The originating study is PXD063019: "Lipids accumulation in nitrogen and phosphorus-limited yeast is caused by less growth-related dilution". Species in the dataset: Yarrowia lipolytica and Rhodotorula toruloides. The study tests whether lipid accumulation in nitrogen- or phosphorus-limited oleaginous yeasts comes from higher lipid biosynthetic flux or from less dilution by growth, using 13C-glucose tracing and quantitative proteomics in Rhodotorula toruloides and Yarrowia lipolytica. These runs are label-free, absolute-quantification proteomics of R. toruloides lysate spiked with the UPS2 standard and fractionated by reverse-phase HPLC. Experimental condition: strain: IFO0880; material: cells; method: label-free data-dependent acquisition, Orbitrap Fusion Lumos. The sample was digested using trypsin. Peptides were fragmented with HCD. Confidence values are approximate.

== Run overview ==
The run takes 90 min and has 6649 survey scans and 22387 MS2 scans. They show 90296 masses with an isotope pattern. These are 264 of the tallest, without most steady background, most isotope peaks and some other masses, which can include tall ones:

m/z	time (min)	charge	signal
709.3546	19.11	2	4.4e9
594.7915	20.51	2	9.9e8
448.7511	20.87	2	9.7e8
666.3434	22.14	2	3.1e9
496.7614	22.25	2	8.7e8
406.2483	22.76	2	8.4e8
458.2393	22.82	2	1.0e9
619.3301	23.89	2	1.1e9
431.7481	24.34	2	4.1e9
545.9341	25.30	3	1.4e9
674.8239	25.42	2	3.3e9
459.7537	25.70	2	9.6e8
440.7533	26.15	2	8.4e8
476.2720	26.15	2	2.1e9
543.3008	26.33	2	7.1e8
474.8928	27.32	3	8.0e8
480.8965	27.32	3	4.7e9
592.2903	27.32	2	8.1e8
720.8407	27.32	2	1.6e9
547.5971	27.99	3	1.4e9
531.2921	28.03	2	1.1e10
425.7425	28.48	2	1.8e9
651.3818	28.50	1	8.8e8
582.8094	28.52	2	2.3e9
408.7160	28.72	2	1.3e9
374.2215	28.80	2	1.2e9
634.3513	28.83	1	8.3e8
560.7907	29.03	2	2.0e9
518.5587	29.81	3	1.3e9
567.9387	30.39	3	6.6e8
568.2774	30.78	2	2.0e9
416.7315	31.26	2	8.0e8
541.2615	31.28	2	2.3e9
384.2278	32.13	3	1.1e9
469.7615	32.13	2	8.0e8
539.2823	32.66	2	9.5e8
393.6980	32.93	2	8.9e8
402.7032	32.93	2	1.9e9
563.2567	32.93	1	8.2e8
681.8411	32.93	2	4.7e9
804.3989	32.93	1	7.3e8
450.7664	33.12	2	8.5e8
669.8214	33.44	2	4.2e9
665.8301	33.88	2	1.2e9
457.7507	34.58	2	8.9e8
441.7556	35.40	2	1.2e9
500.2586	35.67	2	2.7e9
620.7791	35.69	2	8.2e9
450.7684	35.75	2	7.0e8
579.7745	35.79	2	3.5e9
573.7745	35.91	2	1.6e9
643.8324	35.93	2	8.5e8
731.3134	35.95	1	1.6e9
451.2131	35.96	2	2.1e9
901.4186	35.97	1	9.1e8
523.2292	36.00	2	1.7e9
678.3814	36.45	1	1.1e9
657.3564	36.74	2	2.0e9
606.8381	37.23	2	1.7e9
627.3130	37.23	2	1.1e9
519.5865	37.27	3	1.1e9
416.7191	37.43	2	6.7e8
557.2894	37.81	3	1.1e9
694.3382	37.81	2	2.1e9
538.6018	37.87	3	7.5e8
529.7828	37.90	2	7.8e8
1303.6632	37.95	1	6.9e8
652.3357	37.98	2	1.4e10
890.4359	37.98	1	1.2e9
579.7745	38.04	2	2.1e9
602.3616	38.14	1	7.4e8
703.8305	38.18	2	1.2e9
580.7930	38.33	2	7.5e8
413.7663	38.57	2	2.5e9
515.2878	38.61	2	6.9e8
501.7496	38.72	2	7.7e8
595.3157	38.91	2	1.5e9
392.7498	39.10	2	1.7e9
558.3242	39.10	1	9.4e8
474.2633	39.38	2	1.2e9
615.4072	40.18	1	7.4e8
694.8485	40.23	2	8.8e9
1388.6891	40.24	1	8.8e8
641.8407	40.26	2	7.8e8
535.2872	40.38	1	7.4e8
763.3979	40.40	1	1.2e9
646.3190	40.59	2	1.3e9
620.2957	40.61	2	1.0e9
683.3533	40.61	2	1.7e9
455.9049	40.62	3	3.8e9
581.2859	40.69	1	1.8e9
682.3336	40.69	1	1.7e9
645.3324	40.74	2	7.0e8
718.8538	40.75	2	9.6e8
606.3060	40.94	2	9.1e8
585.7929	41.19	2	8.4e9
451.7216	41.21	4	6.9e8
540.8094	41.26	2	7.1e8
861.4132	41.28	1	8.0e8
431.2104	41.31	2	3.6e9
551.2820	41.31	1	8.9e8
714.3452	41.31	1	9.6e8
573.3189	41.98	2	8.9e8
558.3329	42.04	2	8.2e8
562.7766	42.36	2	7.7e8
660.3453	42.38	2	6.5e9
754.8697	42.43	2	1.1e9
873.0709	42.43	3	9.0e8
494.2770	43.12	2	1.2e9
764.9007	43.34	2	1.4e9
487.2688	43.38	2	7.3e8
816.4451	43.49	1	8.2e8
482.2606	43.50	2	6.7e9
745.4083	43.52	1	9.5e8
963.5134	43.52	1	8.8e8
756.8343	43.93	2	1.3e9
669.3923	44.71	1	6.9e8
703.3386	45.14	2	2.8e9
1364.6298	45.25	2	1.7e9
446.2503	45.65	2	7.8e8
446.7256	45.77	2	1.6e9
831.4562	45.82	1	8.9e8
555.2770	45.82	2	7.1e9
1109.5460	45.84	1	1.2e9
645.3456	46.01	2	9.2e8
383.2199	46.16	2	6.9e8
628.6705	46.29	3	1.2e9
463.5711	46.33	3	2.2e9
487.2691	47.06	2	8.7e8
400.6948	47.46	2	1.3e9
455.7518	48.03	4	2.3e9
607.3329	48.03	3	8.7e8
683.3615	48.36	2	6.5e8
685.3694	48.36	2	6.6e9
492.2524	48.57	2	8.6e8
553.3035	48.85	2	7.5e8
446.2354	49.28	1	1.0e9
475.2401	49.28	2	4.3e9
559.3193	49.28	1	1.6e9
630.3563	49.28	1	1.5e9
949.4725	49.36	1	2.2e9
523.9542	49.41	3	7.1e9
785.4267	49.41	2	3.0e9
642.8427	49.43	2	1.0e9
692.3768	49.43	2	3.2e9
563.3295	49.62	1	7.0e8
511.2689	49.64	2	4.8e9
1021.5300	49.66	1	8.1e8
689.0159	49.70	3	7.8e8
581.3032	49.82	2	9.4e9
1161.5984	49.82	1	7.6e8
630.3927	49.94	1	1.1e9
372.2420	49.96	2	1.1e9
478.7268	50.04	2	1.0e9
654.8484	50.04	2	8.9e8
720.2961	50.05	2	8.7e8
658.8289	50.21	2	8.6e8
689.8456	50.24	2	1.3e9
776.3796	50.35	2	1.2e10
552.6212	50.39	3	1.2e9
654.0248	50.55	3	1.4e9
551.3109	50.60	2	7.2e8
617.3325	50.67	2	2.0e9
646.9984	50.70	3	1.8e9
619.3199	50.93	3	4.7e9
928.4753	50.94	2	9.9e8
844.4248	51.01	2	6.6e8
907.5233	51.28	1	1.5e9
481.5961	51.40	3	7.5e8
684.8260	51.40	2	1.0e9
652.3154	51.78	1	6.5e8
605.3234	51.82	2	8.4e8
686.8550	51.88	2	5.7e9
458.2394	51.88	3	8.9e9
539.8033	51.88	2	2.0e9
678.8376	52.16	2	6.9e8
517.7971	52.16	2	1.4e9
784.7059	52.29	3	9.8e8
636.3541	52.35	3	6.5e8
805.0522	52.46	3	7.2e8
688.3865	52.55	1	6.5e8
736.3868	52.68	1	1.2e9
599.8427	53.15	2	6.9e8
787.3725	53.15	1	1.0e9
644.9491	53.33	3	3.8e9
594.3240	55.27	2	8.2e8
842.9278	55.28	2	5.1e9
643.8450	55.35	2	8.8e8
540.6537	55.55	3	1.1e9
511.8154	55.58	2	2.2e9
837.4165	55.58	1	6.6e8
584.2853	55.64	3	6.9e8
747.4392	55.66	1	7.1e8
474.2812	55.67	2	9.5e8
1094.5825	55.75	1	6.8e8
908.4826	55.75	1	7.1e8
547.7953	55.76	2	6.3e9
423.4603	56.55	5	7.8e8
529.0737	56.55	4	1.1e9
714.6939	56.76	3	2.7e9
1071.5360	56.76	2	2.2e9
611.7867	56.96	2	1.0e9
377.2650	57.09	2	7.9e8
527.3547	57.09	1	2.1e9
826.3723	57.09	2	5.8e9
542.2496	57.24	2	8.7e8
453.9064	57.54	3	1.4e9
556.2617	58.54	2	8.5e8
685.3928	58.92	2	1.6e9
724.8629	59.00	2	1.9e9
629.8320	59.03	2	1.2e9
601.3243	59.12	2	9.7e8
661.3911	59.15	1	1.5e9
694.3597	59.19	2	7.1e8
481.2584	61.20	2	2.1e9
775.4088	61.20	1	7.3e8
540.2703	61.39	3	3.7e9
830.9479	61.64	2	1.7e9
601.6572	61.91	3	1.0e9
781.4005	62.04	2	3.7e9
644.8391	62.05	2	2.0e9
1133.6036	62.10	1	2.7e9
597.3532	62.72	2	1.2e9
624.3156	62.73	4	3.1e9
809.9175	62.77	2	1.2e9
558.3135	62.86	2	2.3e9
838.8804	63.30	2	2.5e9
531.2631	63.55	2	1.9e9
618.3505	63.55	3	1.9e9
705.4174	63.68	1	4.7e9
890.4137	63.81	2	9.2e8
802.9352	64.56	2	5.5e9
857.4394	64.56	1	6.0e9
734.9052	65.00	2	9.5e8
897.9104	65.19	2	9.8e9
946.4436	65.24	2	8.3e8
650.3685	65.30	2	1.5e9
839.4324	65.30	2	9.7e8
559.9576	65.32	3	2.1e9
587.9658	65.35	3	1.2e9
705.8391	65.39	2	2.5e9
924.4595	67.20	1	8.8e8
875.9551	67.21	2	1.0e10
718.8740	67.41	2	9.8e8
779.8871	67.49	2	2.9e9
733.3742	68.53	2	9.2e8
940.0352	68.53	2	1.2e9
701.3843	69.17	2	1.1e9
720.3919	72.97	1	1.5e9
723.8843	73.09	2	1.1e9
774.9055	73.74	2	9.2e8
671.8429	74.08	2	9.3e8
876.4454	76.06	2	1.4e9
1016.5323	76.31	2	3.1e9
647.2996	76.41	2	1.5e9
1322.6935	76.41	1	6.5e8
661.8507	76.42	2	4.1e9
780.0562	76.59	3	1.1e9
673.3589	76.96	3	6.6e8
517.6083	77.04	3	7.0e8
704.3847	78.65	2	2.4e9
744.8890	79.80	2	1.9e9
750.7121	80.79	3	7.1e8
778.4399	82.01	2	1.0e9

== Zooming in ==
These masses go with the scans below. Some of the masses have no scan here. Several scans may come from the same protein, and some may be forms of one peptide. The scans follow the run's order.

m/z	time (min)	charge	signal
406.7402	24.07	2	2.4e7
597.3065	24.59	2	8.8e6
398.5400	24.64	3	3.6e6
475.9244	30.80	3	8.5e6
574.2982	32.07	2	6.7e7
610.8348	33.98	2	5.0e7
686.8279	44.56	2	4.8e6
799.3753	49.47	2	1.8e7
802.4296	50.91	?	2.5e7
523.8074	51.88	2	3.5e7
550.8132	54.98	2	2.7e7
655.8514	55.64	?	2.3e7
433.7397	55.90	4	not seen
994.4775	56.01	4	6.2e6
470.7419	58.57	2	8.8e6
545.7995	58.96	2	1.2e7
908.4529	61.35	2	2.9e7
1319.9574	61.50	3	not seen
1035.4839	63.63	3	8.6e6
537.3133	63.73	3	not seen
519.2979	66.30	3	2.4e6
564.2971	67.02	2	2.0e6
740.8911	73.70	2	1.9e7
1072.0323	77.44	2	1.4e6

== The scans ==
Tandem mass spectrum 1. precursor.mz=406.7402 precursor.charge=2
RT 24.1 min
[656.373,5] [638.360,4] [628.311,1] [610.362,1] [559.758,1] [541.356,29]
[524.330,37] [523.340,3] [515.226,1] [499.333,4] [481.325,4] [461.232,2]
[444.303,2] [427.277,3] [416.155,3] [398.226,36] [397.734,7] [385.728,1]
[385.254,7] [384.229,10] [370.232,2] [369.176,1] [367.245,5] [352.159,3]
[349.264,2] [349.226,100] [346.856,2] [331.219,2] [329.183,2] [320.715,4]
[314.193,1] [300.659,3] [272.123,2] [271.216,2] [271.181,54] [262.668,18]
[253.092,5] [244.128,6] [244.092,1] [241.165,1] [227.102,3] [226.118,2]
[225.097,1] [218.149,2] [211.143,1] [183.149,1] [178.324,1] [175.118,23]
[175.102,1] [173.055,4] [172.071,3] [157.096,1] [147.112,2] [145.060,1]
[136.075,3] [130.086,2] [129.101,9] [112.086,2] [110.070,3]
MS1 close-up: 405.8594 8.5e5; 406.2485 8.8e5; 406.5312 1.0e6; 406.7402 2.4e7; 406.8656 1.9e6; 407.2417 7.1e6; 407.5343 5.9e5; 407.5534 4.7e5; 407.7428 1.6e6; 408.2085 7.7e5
Peptide: DGVPLRR [0.90]
Explained peaks: 175.118 is y(1) +R, 331.219 is y(2) +R, 444.303 is y(3) +L, 541.356 is y(4) +P, 271.181 is y(4) 2+, 320.715 is y(5) 2+ +V, 349.226 is y(6) 2+ +G, 173.055 is b(2) +DG, 272.123 is b(3) +V, 369.176 is b(4) +P, 638.360 is b(6) +LR, 314.193 is y(2)-NH3, 427.277 is y(3)-NH3, 524.330 is y(4)-NH3, 262.668 is y(4)-NH3 2+, 145.060 is a(2), 244.128 is a(3), 610.362 is a(6), 397.734 is prec-H2O 2+, 398.226 is prec-NH3 2+, 129.101 is int GV-CO, 157.096 is int GV, 183.149 is int PL-CO, 211.143 is int PL, 367.245 is int PLR, 112.086 is Imm-R-NH3

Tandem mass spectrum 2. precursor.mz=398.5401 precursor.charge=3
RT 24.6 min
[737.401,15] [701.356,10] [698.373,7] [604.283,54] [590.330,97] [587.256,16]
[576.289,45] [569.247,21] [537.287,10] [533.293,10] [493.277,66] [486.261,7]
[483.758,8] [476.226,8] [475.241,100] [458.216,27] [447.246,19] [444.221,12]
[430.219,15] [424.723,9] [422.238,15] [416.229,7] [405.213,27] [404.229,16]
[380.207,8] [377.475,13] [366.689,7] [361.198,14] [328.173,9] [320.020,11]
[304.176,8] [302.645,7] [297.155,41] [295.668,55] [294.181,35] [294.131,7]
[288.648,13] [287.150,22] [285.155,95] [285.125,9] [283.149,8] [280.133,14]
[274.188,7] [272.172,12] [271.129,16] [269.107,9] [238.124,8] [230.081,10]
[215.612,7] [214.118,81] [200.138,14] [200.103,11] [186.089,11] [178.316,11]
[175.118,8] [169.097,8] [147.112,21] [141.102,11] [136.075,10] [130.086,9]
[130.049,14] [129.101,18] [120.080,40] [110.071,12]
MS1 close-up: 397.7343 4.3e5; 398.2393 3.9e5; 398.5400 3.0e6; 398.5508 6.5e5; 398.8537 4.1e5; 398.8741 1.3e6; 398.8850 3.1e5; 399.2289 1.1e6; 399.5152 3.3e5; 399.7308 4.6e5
Peptide: FRGNEPAQFK [0.99]
Explained peaks: 147.112 is y(1) +K, 294.181 is y(2) +F, 422.238 is y(3) +Q, 493.277 is y(4) +A, 590.330 is y(5) +P, 295.668 is y(5) 2+, 304.176 is b(2) +FR, 361.198 is b(3) +G, 475.241 is b(4) +N, 238.124 is b(4) 2+, 604.283 is b(5) +E, 302.645 is b(5) 2+, 129.101 is y(1)-H2O, 130.086 is y(1)-NH3, 404.229 is y(3)-H2O, 405.213 is y(3)-NH3, 701.356 is y(6)-H2O, 287.150 is b(2)-NH3, 458.216 is b(4)-NH3, 587.256 is b(5)-NH3, 294.131 is b(5)-NH3 2+, 447.246 is a(4), 576.289 is a(5), 141.102 is int PA-CO, 169.097 is int PA, 200.103 is int AQ, 297.155 is int PAQ, 328.173 is int RGN, 444.221 is int PAQF, 120.080 is Imm-F

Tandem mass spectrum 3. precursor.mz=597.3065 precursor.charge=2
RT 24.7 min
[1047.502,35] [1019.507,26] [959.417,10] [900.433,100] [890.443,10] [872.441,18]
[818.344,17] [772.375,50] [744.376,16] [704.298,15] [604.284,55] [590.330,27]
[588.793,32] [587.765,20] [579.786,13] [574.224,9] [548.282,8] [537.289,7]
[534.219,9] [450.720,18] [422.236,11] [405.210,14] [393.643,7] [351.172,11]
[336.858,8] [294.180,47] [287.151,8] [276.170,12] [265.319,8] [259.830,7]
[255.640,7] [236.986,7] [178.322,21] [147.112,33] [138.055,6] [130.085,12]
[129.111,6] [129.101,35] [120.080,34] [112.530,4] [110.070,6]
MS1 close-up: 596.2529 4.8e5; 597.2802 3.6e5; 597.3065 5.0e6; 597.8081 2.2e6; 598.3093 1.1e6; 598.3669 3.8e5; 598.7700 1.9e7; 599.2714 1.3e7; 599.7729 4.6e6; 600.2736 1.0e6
The same neutral mass as scan 2, in a different charge state and at about the same time. Shared peaks include scan 2's b(5), y(1), y(2), y(3) and y(5).
Peptide: FRGNEPAQFK [0.99]
Explained peaks: 147.112 is y(1) +K, 294.180 is y(2) +F, 422.236 is y(3) +Q, 590.330 is y(5) +PA, 890.443 is y(8) +GNE, 604.284 is b(5), 351.172 is b(6) 2+ +P, 772.375 is b(7) +A, 900.433 is b(8) +Q, 450.720 is b(8) 2+, 1047.502 is b(9) +F, 129.101 is y(1)-H2O, 130.085 is y(1)-NH3, 276.170 is y(2)-H2O, 405.210 is y(3)-NH3, 287.151 is b(2)-NH3, 744.376 is a(7), 872.441 is a(8), 1019.507 is a(9), 588.793 is prec-NH3 2+, 120.080 is Imm-F

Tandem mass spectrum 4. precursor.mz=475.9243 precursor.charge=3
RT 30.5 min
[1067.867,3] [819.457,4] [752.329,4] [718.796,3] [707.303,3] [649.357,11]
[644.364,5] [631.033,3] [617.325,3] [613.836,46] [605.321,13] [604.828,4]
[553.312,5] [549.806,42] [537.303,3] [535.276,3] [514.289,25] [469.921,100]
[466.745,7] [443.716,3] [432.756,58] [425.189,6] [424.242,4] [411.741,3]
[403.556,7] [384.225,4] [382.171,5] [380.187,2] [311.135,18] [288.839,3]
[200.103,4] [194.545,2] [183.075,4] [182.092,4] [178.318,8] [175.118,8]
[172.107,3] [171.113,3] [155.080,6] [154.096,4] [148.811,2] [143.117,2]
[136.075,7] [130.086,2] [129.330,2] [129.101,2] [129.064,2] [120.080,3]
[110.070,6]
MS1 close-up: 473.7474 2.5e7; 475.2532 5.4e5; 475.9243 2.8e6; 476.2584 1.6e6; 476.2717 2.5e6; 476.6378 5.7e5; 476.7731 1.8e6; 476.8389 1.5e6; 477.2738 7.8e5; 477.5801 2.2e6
Peptide: QAQAYPPRPLER [0.99]
Explained peaks: 175.118 is y(1) +R, 514.289 is y(4) +PLE, 384.225 is y(6) 2+ +PR, 432.756 is y(7) 2+ +P, 549.806 is y(9) 2+ +AY, 613.836 is y(10) 2+ +Q, 649.357 is y(11) 2+ +A, 200.103 is b(2) +QA, 424.242 is y(7)-NH3 2+, 604.828 is y(10)-H2O 2+, 605.321 is y(10)-NH3 2+, 182.092 is b(2)-H2O, 183.075 is b(2)-NH3, 311.135 is b(3)-NH3, 382.171 is b(4)-NH3, 617.325 is b(11)-H2O 2+, 172.107 is a(2), 469.921 is prec-H2O 3+, 136.075 is Imm-Y

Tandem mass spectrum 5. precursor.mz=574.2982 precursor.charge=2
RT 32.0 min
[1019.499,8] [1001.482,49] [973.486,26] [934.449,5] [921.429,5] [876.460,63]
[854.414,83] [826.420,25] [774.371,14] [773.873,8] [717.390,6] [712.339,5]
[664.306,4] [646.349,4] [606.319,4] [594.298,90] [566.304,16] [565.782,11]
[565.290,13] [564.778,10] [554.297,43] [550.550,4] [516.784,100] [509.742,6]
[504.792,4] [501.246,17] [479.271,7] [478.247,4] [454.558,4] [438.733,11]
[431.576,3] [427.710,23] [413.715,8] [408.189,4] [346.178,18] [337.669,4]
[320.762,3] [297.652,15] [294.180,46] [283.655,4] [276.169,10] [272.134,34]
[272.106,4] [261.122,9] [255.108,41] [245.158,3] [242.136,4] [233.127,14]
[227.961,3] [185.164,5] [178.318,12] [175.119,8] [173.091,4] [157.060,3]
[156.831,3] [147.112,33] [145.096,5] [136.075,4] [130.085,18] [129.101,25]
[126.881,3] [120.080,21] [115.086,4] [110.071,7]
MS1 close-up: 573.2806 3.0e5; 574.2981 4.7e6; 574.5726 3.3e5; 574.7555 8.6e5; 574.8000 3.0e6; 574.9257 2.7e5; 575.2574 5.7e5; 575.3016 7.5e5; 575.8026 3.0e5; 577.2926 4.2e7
Peptide: DRPPQPYFK [0.85]
Explained peaks: 147.112 is y(1) +K, 294.180 is y(2) +F, 554.297 is y(4) +PY, 876.460 is y(7) +PPQ, 438.733 is y(7) 2+, 516.784 is y(8) 2+ +R, 272.134 is b(2) +DR, 594.298 is b(5) +PPQ, 297.652 is b(5) 2+, 346.178 is b(6) 2+ +P, 854.414 is b(7) +Y, 427.710 is b(7) 2+, 1001.482 is b(8) +F, 501.246 is b(8) 2+, 129.101 is y(1)-H2O, 130.085 is y(1)-NH3, 276.169 is y(2)-H2O, 255.108 is b(2)-NH3, 337.669 is b(6)-NH3 2+, 566.304 is a(5), 826.420 is a(7), 973.486 is a(8), 565.290 is prec-H2O 2+, 565.782 is prec-NH3 2+, 233.127 is int PY-CO, 261.122 is int PY, 408.189 is int PYF, 479.271 is int RPPQ, 120.080 is Imm-F, 136.075 is Imm-Y

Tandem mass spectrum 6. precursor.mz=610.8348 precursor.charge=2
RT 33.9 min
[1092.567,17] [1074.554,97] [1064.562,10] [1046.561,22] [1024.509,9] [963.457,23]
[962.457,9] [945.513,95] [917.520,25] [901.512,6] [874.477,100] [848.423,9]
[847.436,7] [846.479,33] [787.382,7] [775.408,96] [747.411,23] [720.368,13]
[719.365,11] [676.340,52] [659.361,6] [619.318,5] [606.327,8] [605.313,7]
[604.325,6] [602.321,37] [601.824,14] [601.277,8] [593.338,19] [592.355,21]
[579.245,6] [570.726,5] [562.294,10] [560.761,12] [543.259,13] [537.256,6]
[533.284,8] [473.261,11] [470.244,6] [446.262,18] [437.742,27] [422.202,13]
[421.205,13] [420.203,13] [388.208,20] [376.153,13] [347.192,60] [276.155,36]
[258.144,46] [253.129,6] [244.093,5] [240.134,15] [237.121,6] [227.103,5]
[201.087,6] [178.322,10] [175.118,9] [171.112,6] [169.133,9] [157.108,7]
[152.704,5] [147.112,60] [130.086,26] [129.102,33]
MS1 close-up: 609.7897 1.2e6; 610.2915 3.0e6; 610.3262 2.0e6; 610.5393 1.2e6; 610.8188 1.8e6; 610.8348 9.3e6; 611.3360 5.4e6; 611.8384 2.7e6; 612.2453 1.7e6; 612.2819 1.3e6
Peptide: RYLENVVAEK [0.99]
Explained peaks: 147.112 is y(1) +K, 276.155 is y(2) +E, 347.192 is y(3) +A, 446.262 is y(4) +V, 1064.562 is y(9), 562.294 is b(4), 676.340 is b(5) +N, 775.408 is b(6) +V, 388.208 is b(6) 2+, 874.477 is b(7) +V, 437.742 is b(7) 2+, 945.513 is b(8) +A, 473.261 is b(8) 2+, 1074.554 is b(9) +E, 129.102 is y(1)-H2O, 130.086 is y(1)-NH3, 258.144 is y(2)-H2O, 747.411 is a(6), 846.479 is a(7), 917.520 is a(8), 1046.561 is a(9), 601.824 is prec-H2O 2+, 602.321 is prec-NH3 2+, 171.112 is int VA, 201.087 is int AE, 244.093 is int EN

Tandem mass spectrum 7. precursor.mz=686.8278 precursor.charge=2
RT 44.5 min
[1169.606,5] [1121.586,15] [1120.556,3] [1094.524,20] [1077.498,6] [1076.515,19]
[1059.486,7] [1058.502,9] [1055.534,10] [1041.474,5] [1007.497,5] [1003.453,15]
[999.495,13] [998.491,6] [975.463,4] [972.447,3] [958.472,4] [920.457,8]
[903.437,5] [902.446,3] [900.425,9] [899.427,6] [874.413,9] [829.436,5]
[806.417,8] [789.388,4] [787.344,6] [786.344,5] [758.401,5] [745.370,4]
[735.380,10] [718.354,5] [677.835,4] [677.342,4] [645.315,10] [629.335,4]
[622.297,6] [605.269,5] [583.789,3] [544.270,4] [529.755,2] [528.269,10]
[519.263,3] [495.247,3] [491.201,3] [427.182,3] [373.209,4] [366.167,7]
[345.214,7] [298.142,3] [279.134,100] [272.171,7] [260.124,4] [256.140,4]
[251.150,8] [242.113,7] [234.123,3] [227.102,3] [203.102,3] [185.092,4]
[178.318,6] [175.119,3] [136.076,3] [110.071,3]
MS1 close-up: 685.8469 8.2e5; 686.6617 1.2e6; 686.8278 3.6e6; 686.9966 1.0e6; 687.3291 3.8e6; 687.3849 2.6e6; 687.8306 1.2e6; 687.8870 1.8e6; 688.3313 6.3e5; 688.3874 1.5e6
Peptide: QQHDLLANSSPY [0.99]
Explained peaks: 279.134 is y(2) +PY, 366.167 is y(3) +S, 622.297 is b(5), 735.380 is b(6) +L, 806.417 is b(7) +A, 920.457 is b(8) +N, 1007.497 is b(9) +S, 1094.524 is b(10) +S, 491.201 is b(4)-H2O, 605.269 is b(5)-NH3, 718.354 is b(6)-NH3, 789.388 is b(7)-NH3, 902.446 is b(8)-H2O, 903.437 is b(8)-NH3, 495.247 is b(9)-H2O 2+, 1076.515 is b(10)-H2O, 1077.498 is b(10)-NH3, 185.092 is int SP, 110.071 is Imm-H, 136.076 is Imm-Y

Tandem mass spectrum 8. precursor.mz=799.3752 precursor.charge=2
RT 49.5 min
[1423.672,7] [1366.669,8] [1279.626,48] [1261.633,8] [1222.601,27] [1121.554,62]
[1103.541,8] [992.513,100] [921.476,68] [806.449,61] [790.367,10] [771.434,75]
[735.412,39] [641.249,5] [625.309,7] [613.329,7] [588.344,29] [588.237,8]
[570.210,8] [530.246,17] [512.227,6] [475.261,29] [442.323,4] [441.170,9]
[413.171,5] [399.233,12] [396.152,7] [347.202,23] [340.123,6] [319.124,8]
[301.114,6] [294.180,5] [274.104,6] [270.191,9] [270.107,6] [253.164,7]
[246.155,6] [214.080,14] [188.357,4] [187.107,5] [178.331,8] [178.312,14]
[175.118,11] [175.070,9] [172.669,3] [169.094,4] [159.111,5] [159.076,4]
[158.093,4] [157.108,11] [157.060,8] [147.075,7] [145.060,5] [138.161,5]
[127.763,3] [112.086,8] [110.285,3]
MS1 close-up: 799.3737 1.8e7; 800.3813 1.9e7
Peptide: SSGSGTEADAFLQTAR [0.99]
Explained peaks: 175.118 is y(1) +R, 246.155 is y(2) +A, 347.202 is y(3) +T, 475.261 is y(4) +Q, 588.344 is y(5) +L, 735.412 is y(6) +F, 806.449 is y(7) +A, 921.476 is y(8) +D, 992.513 is y(9) +A, 1121.554 is y(10) +E, 1222.601 is y(11) +T, 1279.626 is y(12) +G, 1423.672 is y(14) +GS, 175.070 is b(2) +SS, 319.124 is b(4) +GS, 157.108 is y(1)-H2O, 158.093 is y(1)-NH3, 1103.541 is y(10)-H2O, 157.060 is b(2)-H2O, 214.080 is b(3)-H2O, 301.114 is b(4)-H2O, 147.075 is a(2), 790.367 is prec-H2O 2+, 145.060 is int SG, 159.076 is int GT, 112.086 is Imm-R-NH3

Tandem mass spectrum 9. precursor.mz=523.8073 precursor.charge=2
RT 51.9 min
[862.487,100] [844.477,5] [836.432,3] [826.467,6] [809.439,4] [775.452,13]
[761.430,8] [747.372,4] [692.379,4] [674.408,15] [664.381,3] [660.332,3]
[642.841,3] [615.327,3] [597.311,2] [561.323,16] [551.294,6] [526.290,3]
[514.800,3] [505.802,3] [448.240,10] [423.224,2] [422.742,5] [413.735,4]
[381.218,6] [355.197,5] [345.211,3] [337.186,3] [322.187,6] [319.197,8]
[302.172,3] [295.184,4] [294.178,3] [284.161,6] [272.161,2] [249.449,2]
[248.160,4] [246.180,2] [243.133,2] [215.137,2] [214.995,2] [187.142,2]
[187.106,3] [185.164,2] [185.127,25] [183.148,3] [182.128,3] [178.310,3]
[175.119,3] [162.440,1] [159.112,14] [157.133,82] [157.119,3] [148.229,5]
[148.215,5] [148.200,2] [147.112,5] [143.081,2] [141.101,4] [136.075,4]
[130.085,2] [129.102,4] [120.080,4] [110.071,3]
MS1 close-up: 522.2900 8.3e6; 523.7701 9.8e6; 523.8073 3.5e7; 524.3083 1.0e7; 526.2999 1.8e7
Peptide: AISTILEATK [0.99]
Explained peaks: 147.112 is y(1) +K, 248.160 is y(2) +T, 319.197 is y(3) +A, 448.240 is y(4) +E, 561.323 is y(5) +L, 674.408 is y(6) +I, 775.452 is y(7) +T, 862.487 is y(8) +S, 185.127 is b(2) +AI, 272.161 is b(3) +S, 129.102 is y(1)-H2O, 130.085 is y(1)-NH3, 302.172 is y(3)-NH3, 844.477 is y(8)-H2O, 422.742 is y(8)-H2O 2+, 355.197 is b(4)-H2O, 157.133 is a(2), 514.800 is prec-H2O 2+, 187.142 is int TI-CO, 215.137 is int TI, 243.133 is int LE

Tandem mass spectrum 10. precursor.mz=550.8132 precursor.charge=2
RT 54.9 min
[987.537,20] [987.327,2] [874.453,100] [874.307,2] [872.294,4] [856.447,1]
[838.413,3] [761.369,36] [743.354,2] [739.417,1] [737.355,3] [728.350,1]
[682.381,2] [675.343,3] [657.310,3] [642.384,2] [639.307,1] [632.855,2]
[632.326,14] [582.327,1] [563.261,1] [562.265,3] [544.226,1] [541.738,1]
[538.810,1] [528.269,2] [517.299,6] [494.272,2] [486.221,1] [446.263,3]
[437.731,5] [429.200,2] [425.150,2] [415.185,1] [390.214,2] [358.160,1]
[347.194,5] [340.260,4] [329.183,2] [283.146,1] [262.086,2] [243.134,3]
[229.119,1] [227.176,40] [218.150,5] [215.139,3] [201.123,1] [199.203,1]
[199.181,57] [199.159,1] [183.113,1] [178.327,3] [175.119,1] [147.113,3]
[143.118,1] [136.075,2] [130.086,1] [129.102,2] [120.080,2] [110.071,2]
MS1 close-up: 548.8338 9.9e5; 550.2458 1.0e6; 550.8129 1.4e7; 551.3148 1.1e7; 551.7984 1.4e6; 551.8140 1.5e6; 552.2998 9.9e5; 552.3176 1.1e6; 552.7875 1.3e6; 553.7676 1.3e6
Peptide: ILLEDAVEAK [0.99]
Explained peaks: 147.113 is y(1) +K, 218.150 is y(2) +A, 347.194 is y(3) +E, 446.263 is y(4) +V, 517.299 is y(5) +A, 632.326 is y(6) +D, 761.369 is y(7) +E, 874.453 is y(8) +L, 437.731 is y(8) 2+, 987.537 is y(9) +L, 494.272 is y(9) 2+, 227.176 is b(2) +IL, 340.260 is b(3) +L, 129.102 is y(1)-H2O, 130.086 is y(1)-NH3, 201.123 is y(2)-NH3, 329.183 is y(3)-H2O, 743.354 is y(7)-H2O, 856.447 is y(8)-H2O, 199.181 is a(2), 215.139 is int LE-CO, 229.119 is int VE, 243.134 is int LE, 358.160 is int LED, 415.185 is int EDAV, 429.200 is int LEDA

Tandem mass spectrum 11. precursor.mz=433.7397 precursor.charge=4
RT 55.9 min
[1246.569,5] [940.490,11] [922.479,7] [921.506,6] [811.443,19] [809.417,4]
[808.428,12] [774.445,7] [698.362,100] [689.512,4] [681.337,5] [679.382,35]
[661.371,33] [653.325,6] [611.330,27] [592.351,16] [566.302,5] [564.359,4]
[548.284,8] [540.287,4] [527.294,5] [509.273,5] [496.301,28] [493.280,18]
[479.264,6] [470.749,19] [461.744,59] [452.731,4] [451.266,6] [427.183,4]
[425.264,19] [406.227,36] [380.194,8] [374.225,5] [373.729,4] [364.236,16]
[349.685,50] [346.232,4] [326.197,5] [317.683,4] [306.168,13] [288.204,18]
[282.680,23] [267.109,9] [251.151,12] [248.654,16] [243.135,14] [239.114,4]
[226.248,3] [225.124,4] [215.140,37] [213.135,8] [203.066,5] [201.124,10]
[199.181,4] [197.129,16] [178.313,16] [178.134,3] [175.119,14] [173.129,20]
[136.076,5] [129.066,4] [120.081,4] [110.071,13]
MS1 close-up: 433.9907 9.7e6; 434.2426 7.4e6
Peptide: ILHEVSLEISDAHLR [0.99]
Explained peaks: 175.119 is y(1) +R, 288.204 is y(2) +L, 425.264 is y(3) +H, 213.135 is y(3) 2+, 496.301 is y(4) +A, 248.654 is y(4) 2+, 611.330 is y(5) +D, 306.168 is y(5) 2+, 698.362 is y(6) +S, 349.685 is y(6) 2+, 811.443 is y(7) +I, 406.227 is y(7) 2+, 940.490 is y(8) +E, 470.749 is y(8) 2+, 527.294 is y(9) 2+ +L, 540.287 is y(14) 3+, 364.236 is b(3) +ILH, 493.280 is b(4) +E, 592.351 is b(5) +V, 679.382 is b(6) +S, 921.506 is b(8) +LE, 681.337 is y(6)-NH3, 922.479 is y(8)-H2O, 461.744 is y(8)-H2O 2+, 661.371 is b(6)-H2O, 199.181 is a(2), 173.129 is int SL-CO, 201.124 is int SL, 203.066 is int SD, 215.140 is int LE-CO, 225.124 is int LE-H2O, 239.114 is int HE-CO, 243.135 is int LE, 251.151 is int LH, 267.109 is int HE, 380.194 is int LHE, 479.264 is int LHEV, 110.071 is Imm-H

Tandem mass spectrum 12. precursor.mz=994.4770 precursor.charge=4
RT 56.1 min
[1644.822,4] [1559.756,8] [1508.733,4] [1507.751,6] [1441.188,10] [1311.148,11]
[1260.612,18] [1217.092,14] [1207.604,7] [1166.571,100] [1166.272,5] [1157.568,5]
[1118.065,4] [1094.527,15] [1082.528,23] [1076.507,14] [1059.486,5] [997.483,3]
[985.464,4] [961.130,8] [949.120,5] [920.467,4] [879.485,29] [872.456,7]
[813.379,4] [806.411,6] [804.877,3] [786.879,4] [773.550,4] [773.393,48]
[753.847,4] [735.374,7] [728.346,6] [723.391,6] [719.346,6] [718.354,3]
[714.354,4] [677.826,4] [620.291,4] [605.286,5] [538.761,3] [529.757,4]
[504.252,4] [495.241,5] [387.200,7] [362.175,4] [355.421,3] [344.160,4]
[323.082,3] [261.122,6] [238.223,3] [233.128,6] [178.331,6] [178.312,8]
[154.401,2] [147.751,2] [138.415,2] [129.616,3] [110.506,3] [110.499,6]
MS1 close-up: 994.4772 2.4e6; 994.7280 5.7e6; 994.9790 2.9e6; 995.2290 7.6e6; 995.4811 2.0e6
Relative to scan 7, the neutral mass is about 2602.24 Da heavier. The peaks in common include that scan's b(6), b(7), b(8) and b(10).
Peptide: QQHDLLANSSPYTSTPAPTASYHATQSTFVPASAQSGR [0.90]
Explained peaks: 773.393 is y(8), 387.200 is y(8) 2+, 872.456 is y(9) +V, 1207.604 is y(12) +STF, 1507.751 is y(15) +ATQ, 1644.822 is y(16) +H, 1082.528 is y(21) 2+, 1118.065 is y(22) 2+ +A, 1166.571 is y(23) 2+ +P, 1217.092 is y(24) 2+ +T, 1260.612 is y(25) 2+ +S, 1311.148 is y(26) 2+ +T, 1441.188 is y(28) 2+ +PY, 961.130 is y(28) 3+, 735.374 is b(6), 806.411 is b(7) +A, 920.467 is b(8) +N, 504.252 is b(9) 2+ +S, 1094.527 is b(10) +S, 677.826 is b(12) 2+ +PY, 728.346 is b(13) 2+ +T, 1157.568 is y(23)-H2O 2+, 718.354 is b(6)-NH3, 495.241 is b(9)-H2O 2+, 1076.507 is b(10)-H2O, 538.761 is b(10)-H2O 2+, 719.346 is b(13)-H2O 2+, 813.379 is b(15)-H2O 2+, 233.128 is int PY-CO, 261.122 is int PY, 344.160 is int AQSG

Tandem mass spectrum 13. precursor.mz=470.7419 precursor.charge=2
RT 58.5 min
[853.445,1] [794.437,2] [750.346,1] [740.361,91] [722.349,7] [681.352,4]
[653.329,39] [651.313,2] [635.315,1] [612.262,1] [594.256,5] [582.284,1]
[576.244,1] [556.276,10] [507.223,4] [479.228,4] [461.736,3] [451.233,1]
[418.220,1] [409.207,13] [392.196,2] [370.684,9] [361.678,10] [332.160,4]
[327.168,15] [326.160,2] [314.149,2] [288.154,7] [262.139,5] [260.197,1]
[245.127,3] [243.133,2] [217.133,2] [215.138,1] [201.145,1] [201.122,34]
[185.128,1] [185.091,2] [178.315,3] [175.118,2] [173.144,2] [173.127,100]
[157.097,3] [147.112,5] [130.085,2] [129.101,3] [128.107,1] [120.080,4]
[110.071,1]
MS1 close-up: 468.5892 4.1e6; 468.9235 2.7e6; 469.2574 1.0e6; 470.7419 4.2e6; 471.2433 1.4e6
Peptide: SLSPFFDK [0.99]
Explained peaks: 147.112 is y(1) +K, 262.139 is y(2) +D, 409.207 is y(3) +F, 556.276 is y(4) +F, 653.329 is y(5) +P, 327.168 is y(5) 2+, 740.361 is y(6) +S, 370.684 is y(6) 2+, 853.445 is y(7) +L, 201.122 is b(2) +SL, 288.154 is b(3) +S, 129.101 is y(1)-H2O, 130.085 is y(1)-NH3, 635.315 is y(5)-H2O, 722.349 is y(6)-H2O, 361.678 is y(6)-H2O 2+, 418.220 is y(7)-H2O 2+, 173.127 is a(2), 461.736 is prec-H2O 2+, 157.097 is int SP-CO, 185.091 is int SP, 217.133 is int PF-CO, 245.127 is int PF, 314.149 is int SPF-H2O, 332.160 is int SPF, 392.196 is int PFF, 479.228 is int SPFF, 507.223 is int PFFD, 120.080 is Imm-F

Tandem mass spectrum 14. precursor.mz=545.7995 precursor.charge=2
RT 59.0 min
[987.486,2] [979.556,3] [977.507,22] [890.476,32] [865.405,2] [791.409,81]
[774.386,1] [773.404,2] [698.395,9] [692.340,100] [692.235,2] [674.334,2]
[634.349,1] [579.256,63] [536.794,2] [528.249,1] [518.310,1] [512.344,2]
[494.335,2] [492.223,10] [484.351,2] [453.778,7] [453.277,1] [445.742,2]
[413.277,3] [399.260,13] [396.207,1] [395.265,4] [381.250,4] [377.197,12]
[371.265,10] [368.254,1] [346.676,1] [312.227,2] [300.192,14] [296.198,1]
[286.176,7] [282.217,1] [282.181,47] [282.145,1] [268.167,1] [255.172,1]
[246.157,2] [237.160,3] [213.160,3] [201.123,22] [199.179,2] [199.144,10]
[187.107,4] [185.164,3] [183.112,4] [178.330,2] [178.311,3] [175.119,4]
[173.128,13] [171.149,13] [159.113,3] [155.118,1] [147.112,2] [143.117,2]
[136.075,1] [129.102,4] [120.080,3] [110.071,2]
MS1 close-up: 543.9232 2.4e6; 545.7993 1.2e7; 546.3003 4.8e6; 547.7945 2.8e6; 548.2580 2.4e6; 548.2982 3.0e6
Peptide: LSVVLSDMAR [0.99]
Explained peaks: 175.119 is y(1) +R, 246.157 is y(2) +A, 377.197 is y(3) +M, 492.223 is y(4) +D, 579.256 is y(5) +S, 692.340 is y(6) +L, 346.676 is y(6) 2+, 791.409 is y(7) +V, 396.207 is y(7) 2+, 890.476 is y(8) +V, 445.742 is y(8) 2+, 977.507 is y(9) +S, 201.123 is b(2) +LS, 300.192 is b(3) +V, 399.260 is b(4) +V, 512.344 is b(5) +L, 674.334 is y(6)-H2O, 773.404 is y(7)-H2O, 774.386 is y(7)-NH3, 183.112 is b(2)-H2O, 282.181 is b(3)-H2O, 381.250 is b(4)-H2O, 494.335 is b(5)-H2O, 173.128 is a(2), 371.265 is a(4), 484.351 is a(5), 536.794 is prec-H2O 2+, 159.113 is int SV-CO, 171.149 is int VV-CO, 185.164 is int VL-CO, 187.107 is int SV, 199.144 is int VV, 213.160 is int VL, 268.167 is int SVV-H2O, 286.176 is int SVV, 312.227 is int VVL

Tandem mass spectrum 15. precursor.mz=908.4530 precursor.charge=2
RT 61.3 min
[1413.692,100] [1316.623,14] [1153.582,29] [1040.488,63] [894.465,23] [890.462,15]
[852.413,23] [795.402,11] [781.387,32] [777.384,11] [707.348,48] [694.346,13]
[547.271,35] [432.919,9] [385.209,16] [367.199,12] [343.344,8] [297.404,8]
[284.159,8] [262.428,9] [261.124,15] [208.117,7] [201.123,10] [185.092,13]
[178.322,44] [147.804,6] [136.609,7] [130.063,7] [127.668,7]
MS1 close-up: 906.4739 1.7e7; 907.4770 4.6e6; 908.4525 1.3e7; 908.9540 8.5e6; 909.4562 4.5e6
Peptide: LSTTPYLSTGTFPTSDK [0.99]
Explained peaks: 547.271 is y(5), 694.346 is y(6) +F, 795.402 is y(7) +T, 852.413 is y(8) +G, 1040.488 is y(10) +ST, 1153.582 is y(11) +L, 1316.623 is y(12) +Y, 1413.692 is y(13) +P, 707.348 is y(13) 2+, 201.123 is b(2) +LS, 777.384 is y(7)-H2O, 284.159 is b(3)-H2O, 385.209 is b(4)-H2O, 261.124 is int PY

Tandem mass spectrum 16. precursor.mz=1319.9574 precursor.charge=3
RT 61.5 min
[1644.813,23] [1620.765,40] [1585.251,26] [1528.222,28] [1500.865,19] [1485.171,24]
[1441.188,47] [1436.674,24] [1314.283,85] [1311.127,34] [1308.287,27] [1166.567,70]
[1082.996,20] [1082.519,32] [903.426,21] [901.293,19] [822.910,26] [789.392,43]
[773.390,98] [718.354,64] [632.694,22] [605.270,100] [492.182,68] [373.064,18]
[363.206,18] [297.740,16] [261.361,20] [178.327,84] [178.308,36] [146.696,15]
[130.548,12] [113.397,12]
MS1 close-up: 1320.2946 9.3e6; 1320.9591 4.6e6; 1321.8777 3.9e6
Against scan 12, this peptide measures about 17.03 Da lighter. Recurring here: scan 12's y(8), y(16), y(21) 2+, y(23) 2+, y(26) 2+ and y(28) 2+. Shifted by that mass: scan 12's b(6) to 718.354, b(7) to 789.392, b(8) to 903.426.
Peptide: [Gln->pyro-Glu]-QQHDLLANSSPYTSTPAPTASYHATQSTFVPASAQSGR [0.90]
Explained peaks: 773.390 is y(8), 1644.813 is y(16), 822.910 is y(16) 2+, 1082.519 is y(21) 2+, 1166.567 is y(23) 2+ +PA, 1311.127 is y(26) 2+ +TST, 1441.188 is y(28) 2+ +PY, 1528.222 is y(30) 2+ +SS, 1585.251 is y(31) 2+ +N, 1620.765 is y(32) 2+ +A, 492.182 is b(4), 605.270 is b(5) +L, 718.354 is b(6) +L, 789.392 is b(7) +A, 903.426 is b(8) +N, 1314.283 is prec-NH3 3+

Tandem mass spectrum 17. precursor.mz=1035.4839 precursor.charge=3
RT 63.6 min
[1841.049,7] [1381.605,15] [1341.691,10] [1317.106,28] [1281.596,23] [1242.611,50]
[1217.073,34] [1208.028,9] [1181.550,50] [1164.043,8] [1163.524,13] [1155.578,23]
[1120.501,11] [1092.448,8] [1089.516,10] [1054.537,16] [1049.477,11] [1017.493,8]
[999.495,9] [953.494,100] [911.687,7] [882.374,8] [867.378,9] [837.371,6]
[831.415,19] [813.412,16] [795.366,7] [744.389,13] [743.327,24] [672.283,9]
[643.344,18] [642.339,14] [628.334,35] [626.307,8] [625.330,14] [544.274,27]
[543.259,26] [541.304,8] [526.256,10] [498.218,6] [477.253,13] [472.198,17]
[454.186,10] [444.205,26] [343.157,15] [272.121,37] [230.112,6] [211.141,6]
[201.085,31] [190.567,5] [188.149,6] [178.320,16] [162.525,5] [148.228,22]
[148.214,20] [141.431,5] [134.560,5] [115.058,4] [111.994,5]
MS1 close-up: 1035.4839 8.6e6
Peptide: AEAAEAEAPSPSHAWEEVSTTPLDSPTPAR [0.99]
Explained peaks: 541.304 is y(5), 628.334 is y(6) +S, 953.494 is y(9) +PLD, 477.253 is y(9) 2+, 1054.537 is y(10) +T, 1155.578 is y(11) +T, 1242.611 is y(12) +S, 1341.691 is y(13) +V, 1089.516 is y(20) 2+, 1217.073 is y(23) 2+ +APS, 1281.596 is y(24) 2+ +E, 1317.106 is y(25) 2+ +A, 201.085 is b(2) +AE, 272.121 is b(3) +A, 343.157 is b(4) +A, 472.198 is b(5) +E, 672.283 is b(7) +AE, 743.327 is b(8) +A, 882.374 is b(17) 2+, 1181.550 is b(23) 2+, 1381.605 is b(27) 2+, 454.186 is b(5)-H2O, 444.205 is a(5), 211.141 is int PL

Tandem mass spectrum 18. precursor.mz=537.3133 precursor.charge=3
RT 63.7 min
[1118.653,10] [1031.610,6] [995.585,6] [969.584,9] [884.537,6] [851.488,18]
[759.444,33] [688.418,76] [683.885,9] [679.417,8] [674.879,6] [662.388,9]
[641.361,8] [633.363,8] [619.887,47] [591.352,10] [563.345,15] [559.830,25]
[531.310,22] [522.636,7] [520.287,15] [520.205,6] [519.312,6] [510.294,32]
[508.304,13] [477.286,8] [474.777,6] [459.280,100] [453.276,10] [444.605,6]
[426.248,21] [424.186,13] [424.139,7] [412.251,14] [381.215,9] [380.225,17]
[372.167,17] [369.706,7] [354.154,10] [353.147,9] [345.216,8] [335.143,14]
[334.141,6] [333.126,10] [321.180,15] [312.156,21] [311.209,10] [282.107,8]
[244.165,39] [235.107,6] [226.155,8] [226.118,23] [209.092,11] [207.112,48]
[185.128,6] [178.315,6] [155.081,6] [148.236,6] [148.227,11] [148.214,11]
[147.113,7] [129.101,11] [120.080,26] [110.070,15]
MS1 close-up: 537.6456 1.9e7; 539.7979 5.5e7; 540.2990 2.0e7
Peptide: SFHLRPLPAVFTPK [0.99]
Explained peaks: 147.113 is y(1) +K, 244.165 is y(2) +P, 345.216 is y(3) +T, 591.352 is y(5) +VF, 662.388 is y(6) +A, 759.444 is y(7) +P, 380.225 is y(7) 2+, 969.584 is y(9) +PL, 563.345 is y(10) 2+ +R, 619.887 is y(11) 2+ +L, 688.418 is y(12) 2+ +H, 459.280 is y(12) 3+, 508.304 is y(13) 3+ +F, 235.107 is b(2) +SF, 372.167 is b(3) +H, 641.361 is b(5) +LR, 321.180 is b(5) 2+, 369.706 is b(6) 2+ +P, 851.488 is b(7) +L, 426.248 is b(7) 2+, 474.777 is b(8) 2+ +P, 510.294 is b(9) 2+ +A, 1118.653 is b(10) +V, 559.830 is b(10) 2+, 633.363 is b(11) 2+ +F, 683.885 is b(12) 2+ +T, 129.101 is y(1)-H2O, 226.155 is y(2)-H2O, 679.417 is y(12)-H2O 2+, 354.154 is b(3)-H2O, 674.879 is b(12)-H2O 2+, 207.112 is a(2), 531.310 is prec-H2O 3+, 110.070 is Imm-H, 120.080 is Imm-F

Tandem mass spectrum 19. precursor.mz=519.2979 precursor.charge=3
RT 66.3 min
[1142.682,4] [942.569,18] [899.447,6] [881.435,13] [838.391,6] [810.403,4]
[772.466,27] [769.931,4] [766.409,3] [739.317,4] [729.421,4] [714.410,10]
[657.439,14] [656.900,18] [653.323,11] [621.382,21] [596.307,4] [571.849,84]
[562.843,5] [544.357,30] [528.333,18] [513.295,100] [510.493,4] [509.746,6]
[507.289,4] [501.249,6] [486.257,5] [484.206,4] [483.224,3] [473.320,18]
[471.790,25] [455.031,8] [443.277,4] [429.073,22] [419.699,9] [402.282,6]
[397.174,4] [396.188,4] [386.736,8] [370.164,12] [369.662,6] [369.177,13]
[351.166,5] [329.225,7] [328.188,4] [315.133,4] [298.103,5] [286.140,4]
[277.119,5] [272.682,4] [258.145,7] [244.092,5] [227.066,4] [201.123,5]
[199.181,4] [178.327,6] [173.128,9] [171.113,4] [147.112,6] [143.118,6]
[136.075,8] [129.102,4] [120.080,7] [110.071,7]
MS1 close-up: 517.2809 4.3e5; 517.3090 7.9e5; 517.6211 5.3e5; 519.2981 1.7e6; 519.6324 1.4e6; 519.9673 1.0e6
Peptide: QDAVSLGLDLAAVRK [0.99]
Explained peaks: 147.112 is y(1) +K, 402.282 is y(3) +VR, 473.320 is y(4) +A, 544.357 is y(5) +A, 272.682 is y(5) 2+, 657.439 is y(6) +L, 329.225 is y(6) 2+, 772.466 is y(7) +D, 386.736 is y(7) 2+, 443.277 is y(8) 2+ +L, 942.569 is y(9) +G, 471.790 is y(9) 2+, 528.333 is y(10) 2+ +L, 1142.682 is y(11) +S, 571.849 is y(11) 2+, 621.382 is y(12) 2+ +V, 656.900 is y(13) 2+ +A, 714.410 is y(14) 2+ +D, 244.092 is b(2) +QD, 315.133 is b(3) +A, 899.447 is b(9), 129.102 is y(1)-H2O, 562.843 is y(11)-H2O 2+, 227.066 is b(2)-NH3, 298.103 is b(3)-NH3, 396.188 is b(4)-H2O, 397.174 is b(4)-NH3, 483.224 is b(5)-H2O, 484.206 is b(5)-NH3, 596.307 is b(6)-H2O, 653.323 is b(7)-H2O, 766.409 is b(8)-H2O, 881.435 is b(9)-H2O, 513.295 is prec-H2O 3+, 143.118 is int AV-CO, 171.113 is int AV, 173.128 is int SL-CO, 201.123 is int SL, 258.145 is int AVS, 286.140 is int DAV

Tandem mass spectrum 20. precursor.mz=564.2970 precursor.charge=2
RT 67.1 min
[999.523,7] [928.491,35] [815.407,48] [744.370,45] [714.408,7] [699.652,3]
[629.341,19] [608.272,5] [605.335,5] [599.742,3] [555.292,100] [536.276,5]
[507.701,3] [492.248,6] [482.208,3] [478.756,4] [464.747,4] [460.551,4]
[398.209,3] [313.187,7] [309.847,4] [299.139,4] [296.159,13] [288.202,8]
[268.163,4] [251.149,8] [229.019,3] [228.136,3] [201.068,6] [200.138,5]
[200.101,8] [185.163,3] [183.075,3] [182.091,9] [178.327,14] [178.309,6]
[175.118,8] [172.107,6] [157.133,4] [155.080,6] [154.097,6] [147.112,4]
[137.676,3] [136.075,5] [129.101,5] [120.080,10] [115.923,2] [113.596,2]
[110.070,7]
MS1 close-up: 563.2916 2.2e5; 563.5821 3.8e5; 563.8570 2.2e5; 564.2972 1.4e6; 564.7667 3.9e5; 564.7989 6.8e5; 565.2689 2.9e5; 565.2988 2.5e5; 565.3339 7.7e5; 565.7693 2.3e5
Peptide: QALADC[Nethylmaleimide]ILR [0.99]
Explained peaks: 175.118 is y(1) +R, 288.202 is y(2) +L, 629.341 is y(4) +C[Nethylmaleimide]I, 744.370 is y(5) +D, 815.407 is y(6) +A, 928.491 is y(7) +L, 464.747 is y(7) 2+, 999.523 is y(8) +A, 200.101 is b(2) +QA, 313.187 is b(3) +L, 182.091 is b(2)-H2O, 183.075 is b(2)-NH3, 296.159 is b(3)-NH3, 172.107 is a(2), 555.292 is prec-H2O 2+

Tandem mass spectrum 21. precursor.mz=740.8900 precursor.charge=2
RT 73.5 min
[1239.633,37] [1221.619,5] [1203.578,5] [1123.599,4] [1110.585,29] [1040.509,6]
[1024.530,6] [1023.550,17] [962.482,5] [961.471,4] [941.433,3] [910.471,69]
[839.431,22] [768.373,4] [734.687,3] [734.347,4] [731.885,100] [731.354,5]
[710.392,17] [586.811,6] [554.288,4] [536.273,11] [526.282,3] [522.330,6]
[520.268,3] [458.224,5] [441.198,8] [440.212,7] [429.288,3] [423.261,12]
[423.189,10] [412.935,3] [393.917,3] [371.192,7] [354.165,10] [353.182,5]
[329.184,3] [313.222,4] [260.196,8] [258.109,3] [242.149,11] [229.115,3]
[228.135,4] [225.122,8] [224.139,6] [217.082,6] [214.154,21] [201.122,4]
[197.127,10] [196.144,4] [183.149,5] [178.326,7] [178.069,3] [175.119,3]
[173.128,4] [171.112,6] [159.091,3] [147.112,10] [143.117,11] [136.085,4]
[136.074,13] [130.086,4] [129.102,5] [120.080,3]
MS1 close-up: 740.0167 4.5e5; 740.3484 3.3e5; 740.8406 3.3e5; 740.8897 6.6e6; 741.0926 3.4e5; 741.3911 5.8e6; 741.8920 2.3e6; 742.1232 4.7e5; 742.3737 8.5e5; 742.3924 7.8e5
Peptide: QLESIAEGMVYLK [0.99]
Explained peaks: 147.112 is y(1) +K, 260.196 is y(2) +L, 423.261 is y(3) +Y, 522.330 is y(4) +V, 710.392 is y(6) +GM, 839.431 is y(7) +E, 910.471 is y(8) +A, 1023.550 is y(9) +I, 1110.585 is y(10) +S, 1239.633 is y(11) +E, 242.149 is b(2) +QL, 371.192 is b(3) +E, 458.224 is b(4) +S, 129.102 is y(1)-H2O, 130.086 is y(1)-NH3, 1221.619 is y(11)-H2O, 224.139 is b(2)-H2O, 225.122 is b(2)-NH3, 353.182 is b(3)-H2O, 354.165 is b(3)-NH3, 440.212 is b(4)-H2O, 441.198 is b(4)-NH3, 554.288 is b(5)-NH3, 941.433 is b(9)-H2O, 1040.509 is b(10)-H2O, 1203.578 is b(11)-H2O, 214.154 is a(2), 731.885 is prec-H2O 2+, 173.128 is int SI-CO, 201.122 is int SI, 217.082 is int ES, 258.109 is int AEG, 136.074 is Imm-Y

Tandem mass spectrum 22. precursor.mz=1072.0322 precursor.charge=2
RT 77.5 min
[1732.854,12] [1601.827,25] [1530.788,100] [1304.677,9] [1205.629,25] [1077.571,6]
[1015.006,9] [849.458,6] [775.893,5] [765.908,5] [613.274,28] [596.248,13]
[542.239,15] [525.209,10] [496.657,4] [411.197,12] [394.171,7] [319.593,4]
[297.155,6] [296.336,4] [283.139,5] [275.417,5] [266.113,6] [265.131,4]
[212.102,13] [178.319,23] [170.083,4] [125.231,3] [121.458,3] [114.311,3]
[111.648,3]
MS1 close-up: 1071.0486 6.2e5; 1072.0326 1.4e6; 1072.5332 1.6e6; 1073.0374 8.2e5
Peptide: NPAQMAPEVGAEVSLFGGNVR [0.99]
Explained peaks: 849.458 is y(8), 1077.571 is y(10) +EV, 1205.629 is y(12) +GA, 1304.677 is y(13) +V, 1530.788 is y(15) +PE, 765.908 is y(15) 2+, 1601.827 is y(16) +A, 1732.854 is y(17) +M, 1015.006 is y(20) 2+ +PAQ, 212.102 is b(2) +NP, 283.139 is b(3) +A, 411.197 is b(4) +Q, 542.239 is b(5) +M, 613.274 is b(6) +A, 265.131 is b(3)-H2O, 266.113 is b(3)-NH3, 394.171 is b(4)-NH3, 525.209 is b(5)-NH3, 596.248 is b(6)-NH3, 297.155 is int PAQ

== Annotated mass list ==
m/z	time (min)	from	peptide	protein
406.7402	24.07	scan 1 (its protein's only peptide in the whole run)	DGVPLRR	RHTO0S08e08240g1_1 (A0A061B286) (rests on one peptide)
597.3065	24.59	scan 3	FRGNEPAQFK	Cytochrome c oxidase assembly protein PET191-domain containing protein (A0A0K3CK33)
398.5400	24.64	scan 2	FRGNEPAQFK	Cytochrome c oxidase assembly protein PET191-domain containing protein (A0A0K3CK33)
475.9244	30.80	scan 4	QAQAYPPRPLER	BY PROTMAP: gi|647402510|emb|CDR48743.1| RHTO0S20e00408g1_1 [Rhodosporidium toruloides] (A0A0K3CQA9)
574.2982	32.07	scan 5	DRPPQPYFK	BY PROTMAP: gi|647402510|emb|CDR48743.1| RHTO0S20e00408g1_1 [Rhodosporidium toruloides] (A0A0K3CQA9)
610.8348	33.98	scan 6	RYLENVVAEK	FGENESH: predicted gene_16.127 protein (A0A0K3CRV6)
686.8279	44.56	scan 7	QQHDLLANSSPY	FGENESH: predicted gene_16.127 protein (A0A0K3CRV6)
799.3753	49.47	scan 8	SSGSGTEADAFLQTAR	Activator of Hsp90 ATPase (A0A0K3CHM7)
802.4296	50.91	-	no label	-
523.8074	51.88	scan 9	AISTILEATK	Amino-acid acetyltransferase, mitochondrial (A0A0K3CJG3)
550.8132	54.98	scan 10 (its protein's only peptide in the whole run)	ILLEDAVEAK	Proteophosphoglycan ppg4 (A0A0K3CKM2) (rests on one peptide)
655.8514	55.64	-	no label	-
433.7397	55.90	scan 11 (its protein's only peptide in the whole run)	ILHEVSLEISDAHLR	DNA ligase (A0A511KLK4) (rests on one peptide)
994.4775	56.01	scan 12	QQHDLLANSSPYTSTPAPTASYHATQSTFVPASAQSGR	FGENESH: predicted gene_16.127 protein (A0A0K3CRV6)
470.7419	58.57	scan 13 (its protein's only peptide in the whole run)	SLSPFFDK	Mediator of RNA polymerase II transcription subunit 6 (A0A0K3CCT0) (rests on one peptide)
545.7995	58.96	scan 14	LSVVLSDMAR	BY PROTMAP: gi|647402510|emb|CDR48743.1| RHTO0S20e00408g1_1 [Rhodosporidium toruloides] (A0A0K3CQA9)
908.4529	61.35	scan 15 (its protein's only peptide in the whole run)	LSTTPYLSTGTFPTSDK	UDP-galactose transporter homolog 1 (A0A2T0A593) (rests on one peptide)
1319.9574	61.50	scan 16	[Gln->pyro-Glu]-QQHDLLANSSPYTSTPAPTASYHATQSTFVPASAQSGR	FGENESH: predicted gene_16.127 protein (A0A0K3CRV6)
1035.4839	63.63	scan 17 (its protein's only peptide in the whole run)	AEAAEAEAPSPSHAWEEVSTTPLDSPTPAR	FGENESH: predicted gene_17.89 protein (A0A0K3CS82) (rests on one peptide)
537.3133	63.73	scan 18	SFHLRPLPAVFTPK	FGENESH: predicted gene_16.127 protein (A0A0K3CRV6)
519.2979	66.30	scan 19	QDAVSLGLDLAAVRK	FGENESH: predicted gene_16.127 protein (A0A0K3CRV6)
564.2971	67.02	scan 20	QALADC[Nethylmaleimide]ILR	Cytochrome c oxidase assembly protein PET191-domain containing protein (A0A0K3CK33)
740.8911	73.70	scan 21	QLESIAEGMVYLK	Amino-acid acetyltransferase, mitochondrial (A0A0K3CJG3)
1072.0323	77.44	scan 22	NPAQMAPEVGAEVSLFGGNVR	Activator of Hsp90 ATPase (A0A0K3CHM7)

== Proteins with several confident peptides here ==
- Scans 2, 3 and 20: 2 peptides of Cytochrome c oxidase assembly protein PET191-domain containing protein (FGENESH: predicted gene_6.364, A0A0K3CK33). These scans cover residues 8-16 and 81-90 of its 105 residues.
- Scans 4, 5 and 14: 3 peptides of BY PROTMAP: gi|647402510|emb|CDR48743.1| RHTO0S20e00408g1_1 [Rhodosporidium toruloides] (FGENESH: predicted gene_15.14, A0A0K3CQA9). These scans cover residues 294-305, 673-682 and 791-799 of its 974 residues.
- Scans 6, 7, 12, 16, 18 and 19: 5 peptides of FGENESH: predicted gene_16.127 protein (FGENESH: predicted gene_16.127, A0A0K3CRV6). These scans cover residues 67-104, 992-1005, 1296-1310 and 1402-1411 of its 1482 residues.
- Scans 8 and 22: 2 peptides of Activator of Hsp90 ATPase (FGENESH: predicted gene_7.388, A0A0K3CHM7). These scans cover residues 106-121 and 228-248 of its 326 residues.
- Scans 9 and 21: 2 peptides of Amino-acid acetyltransferase, mitochondrial (FGENESH: predicted gene_8.498, A0A0K3CJG3). These scans cover residues 181-193 and 905-914 of its 963 residues.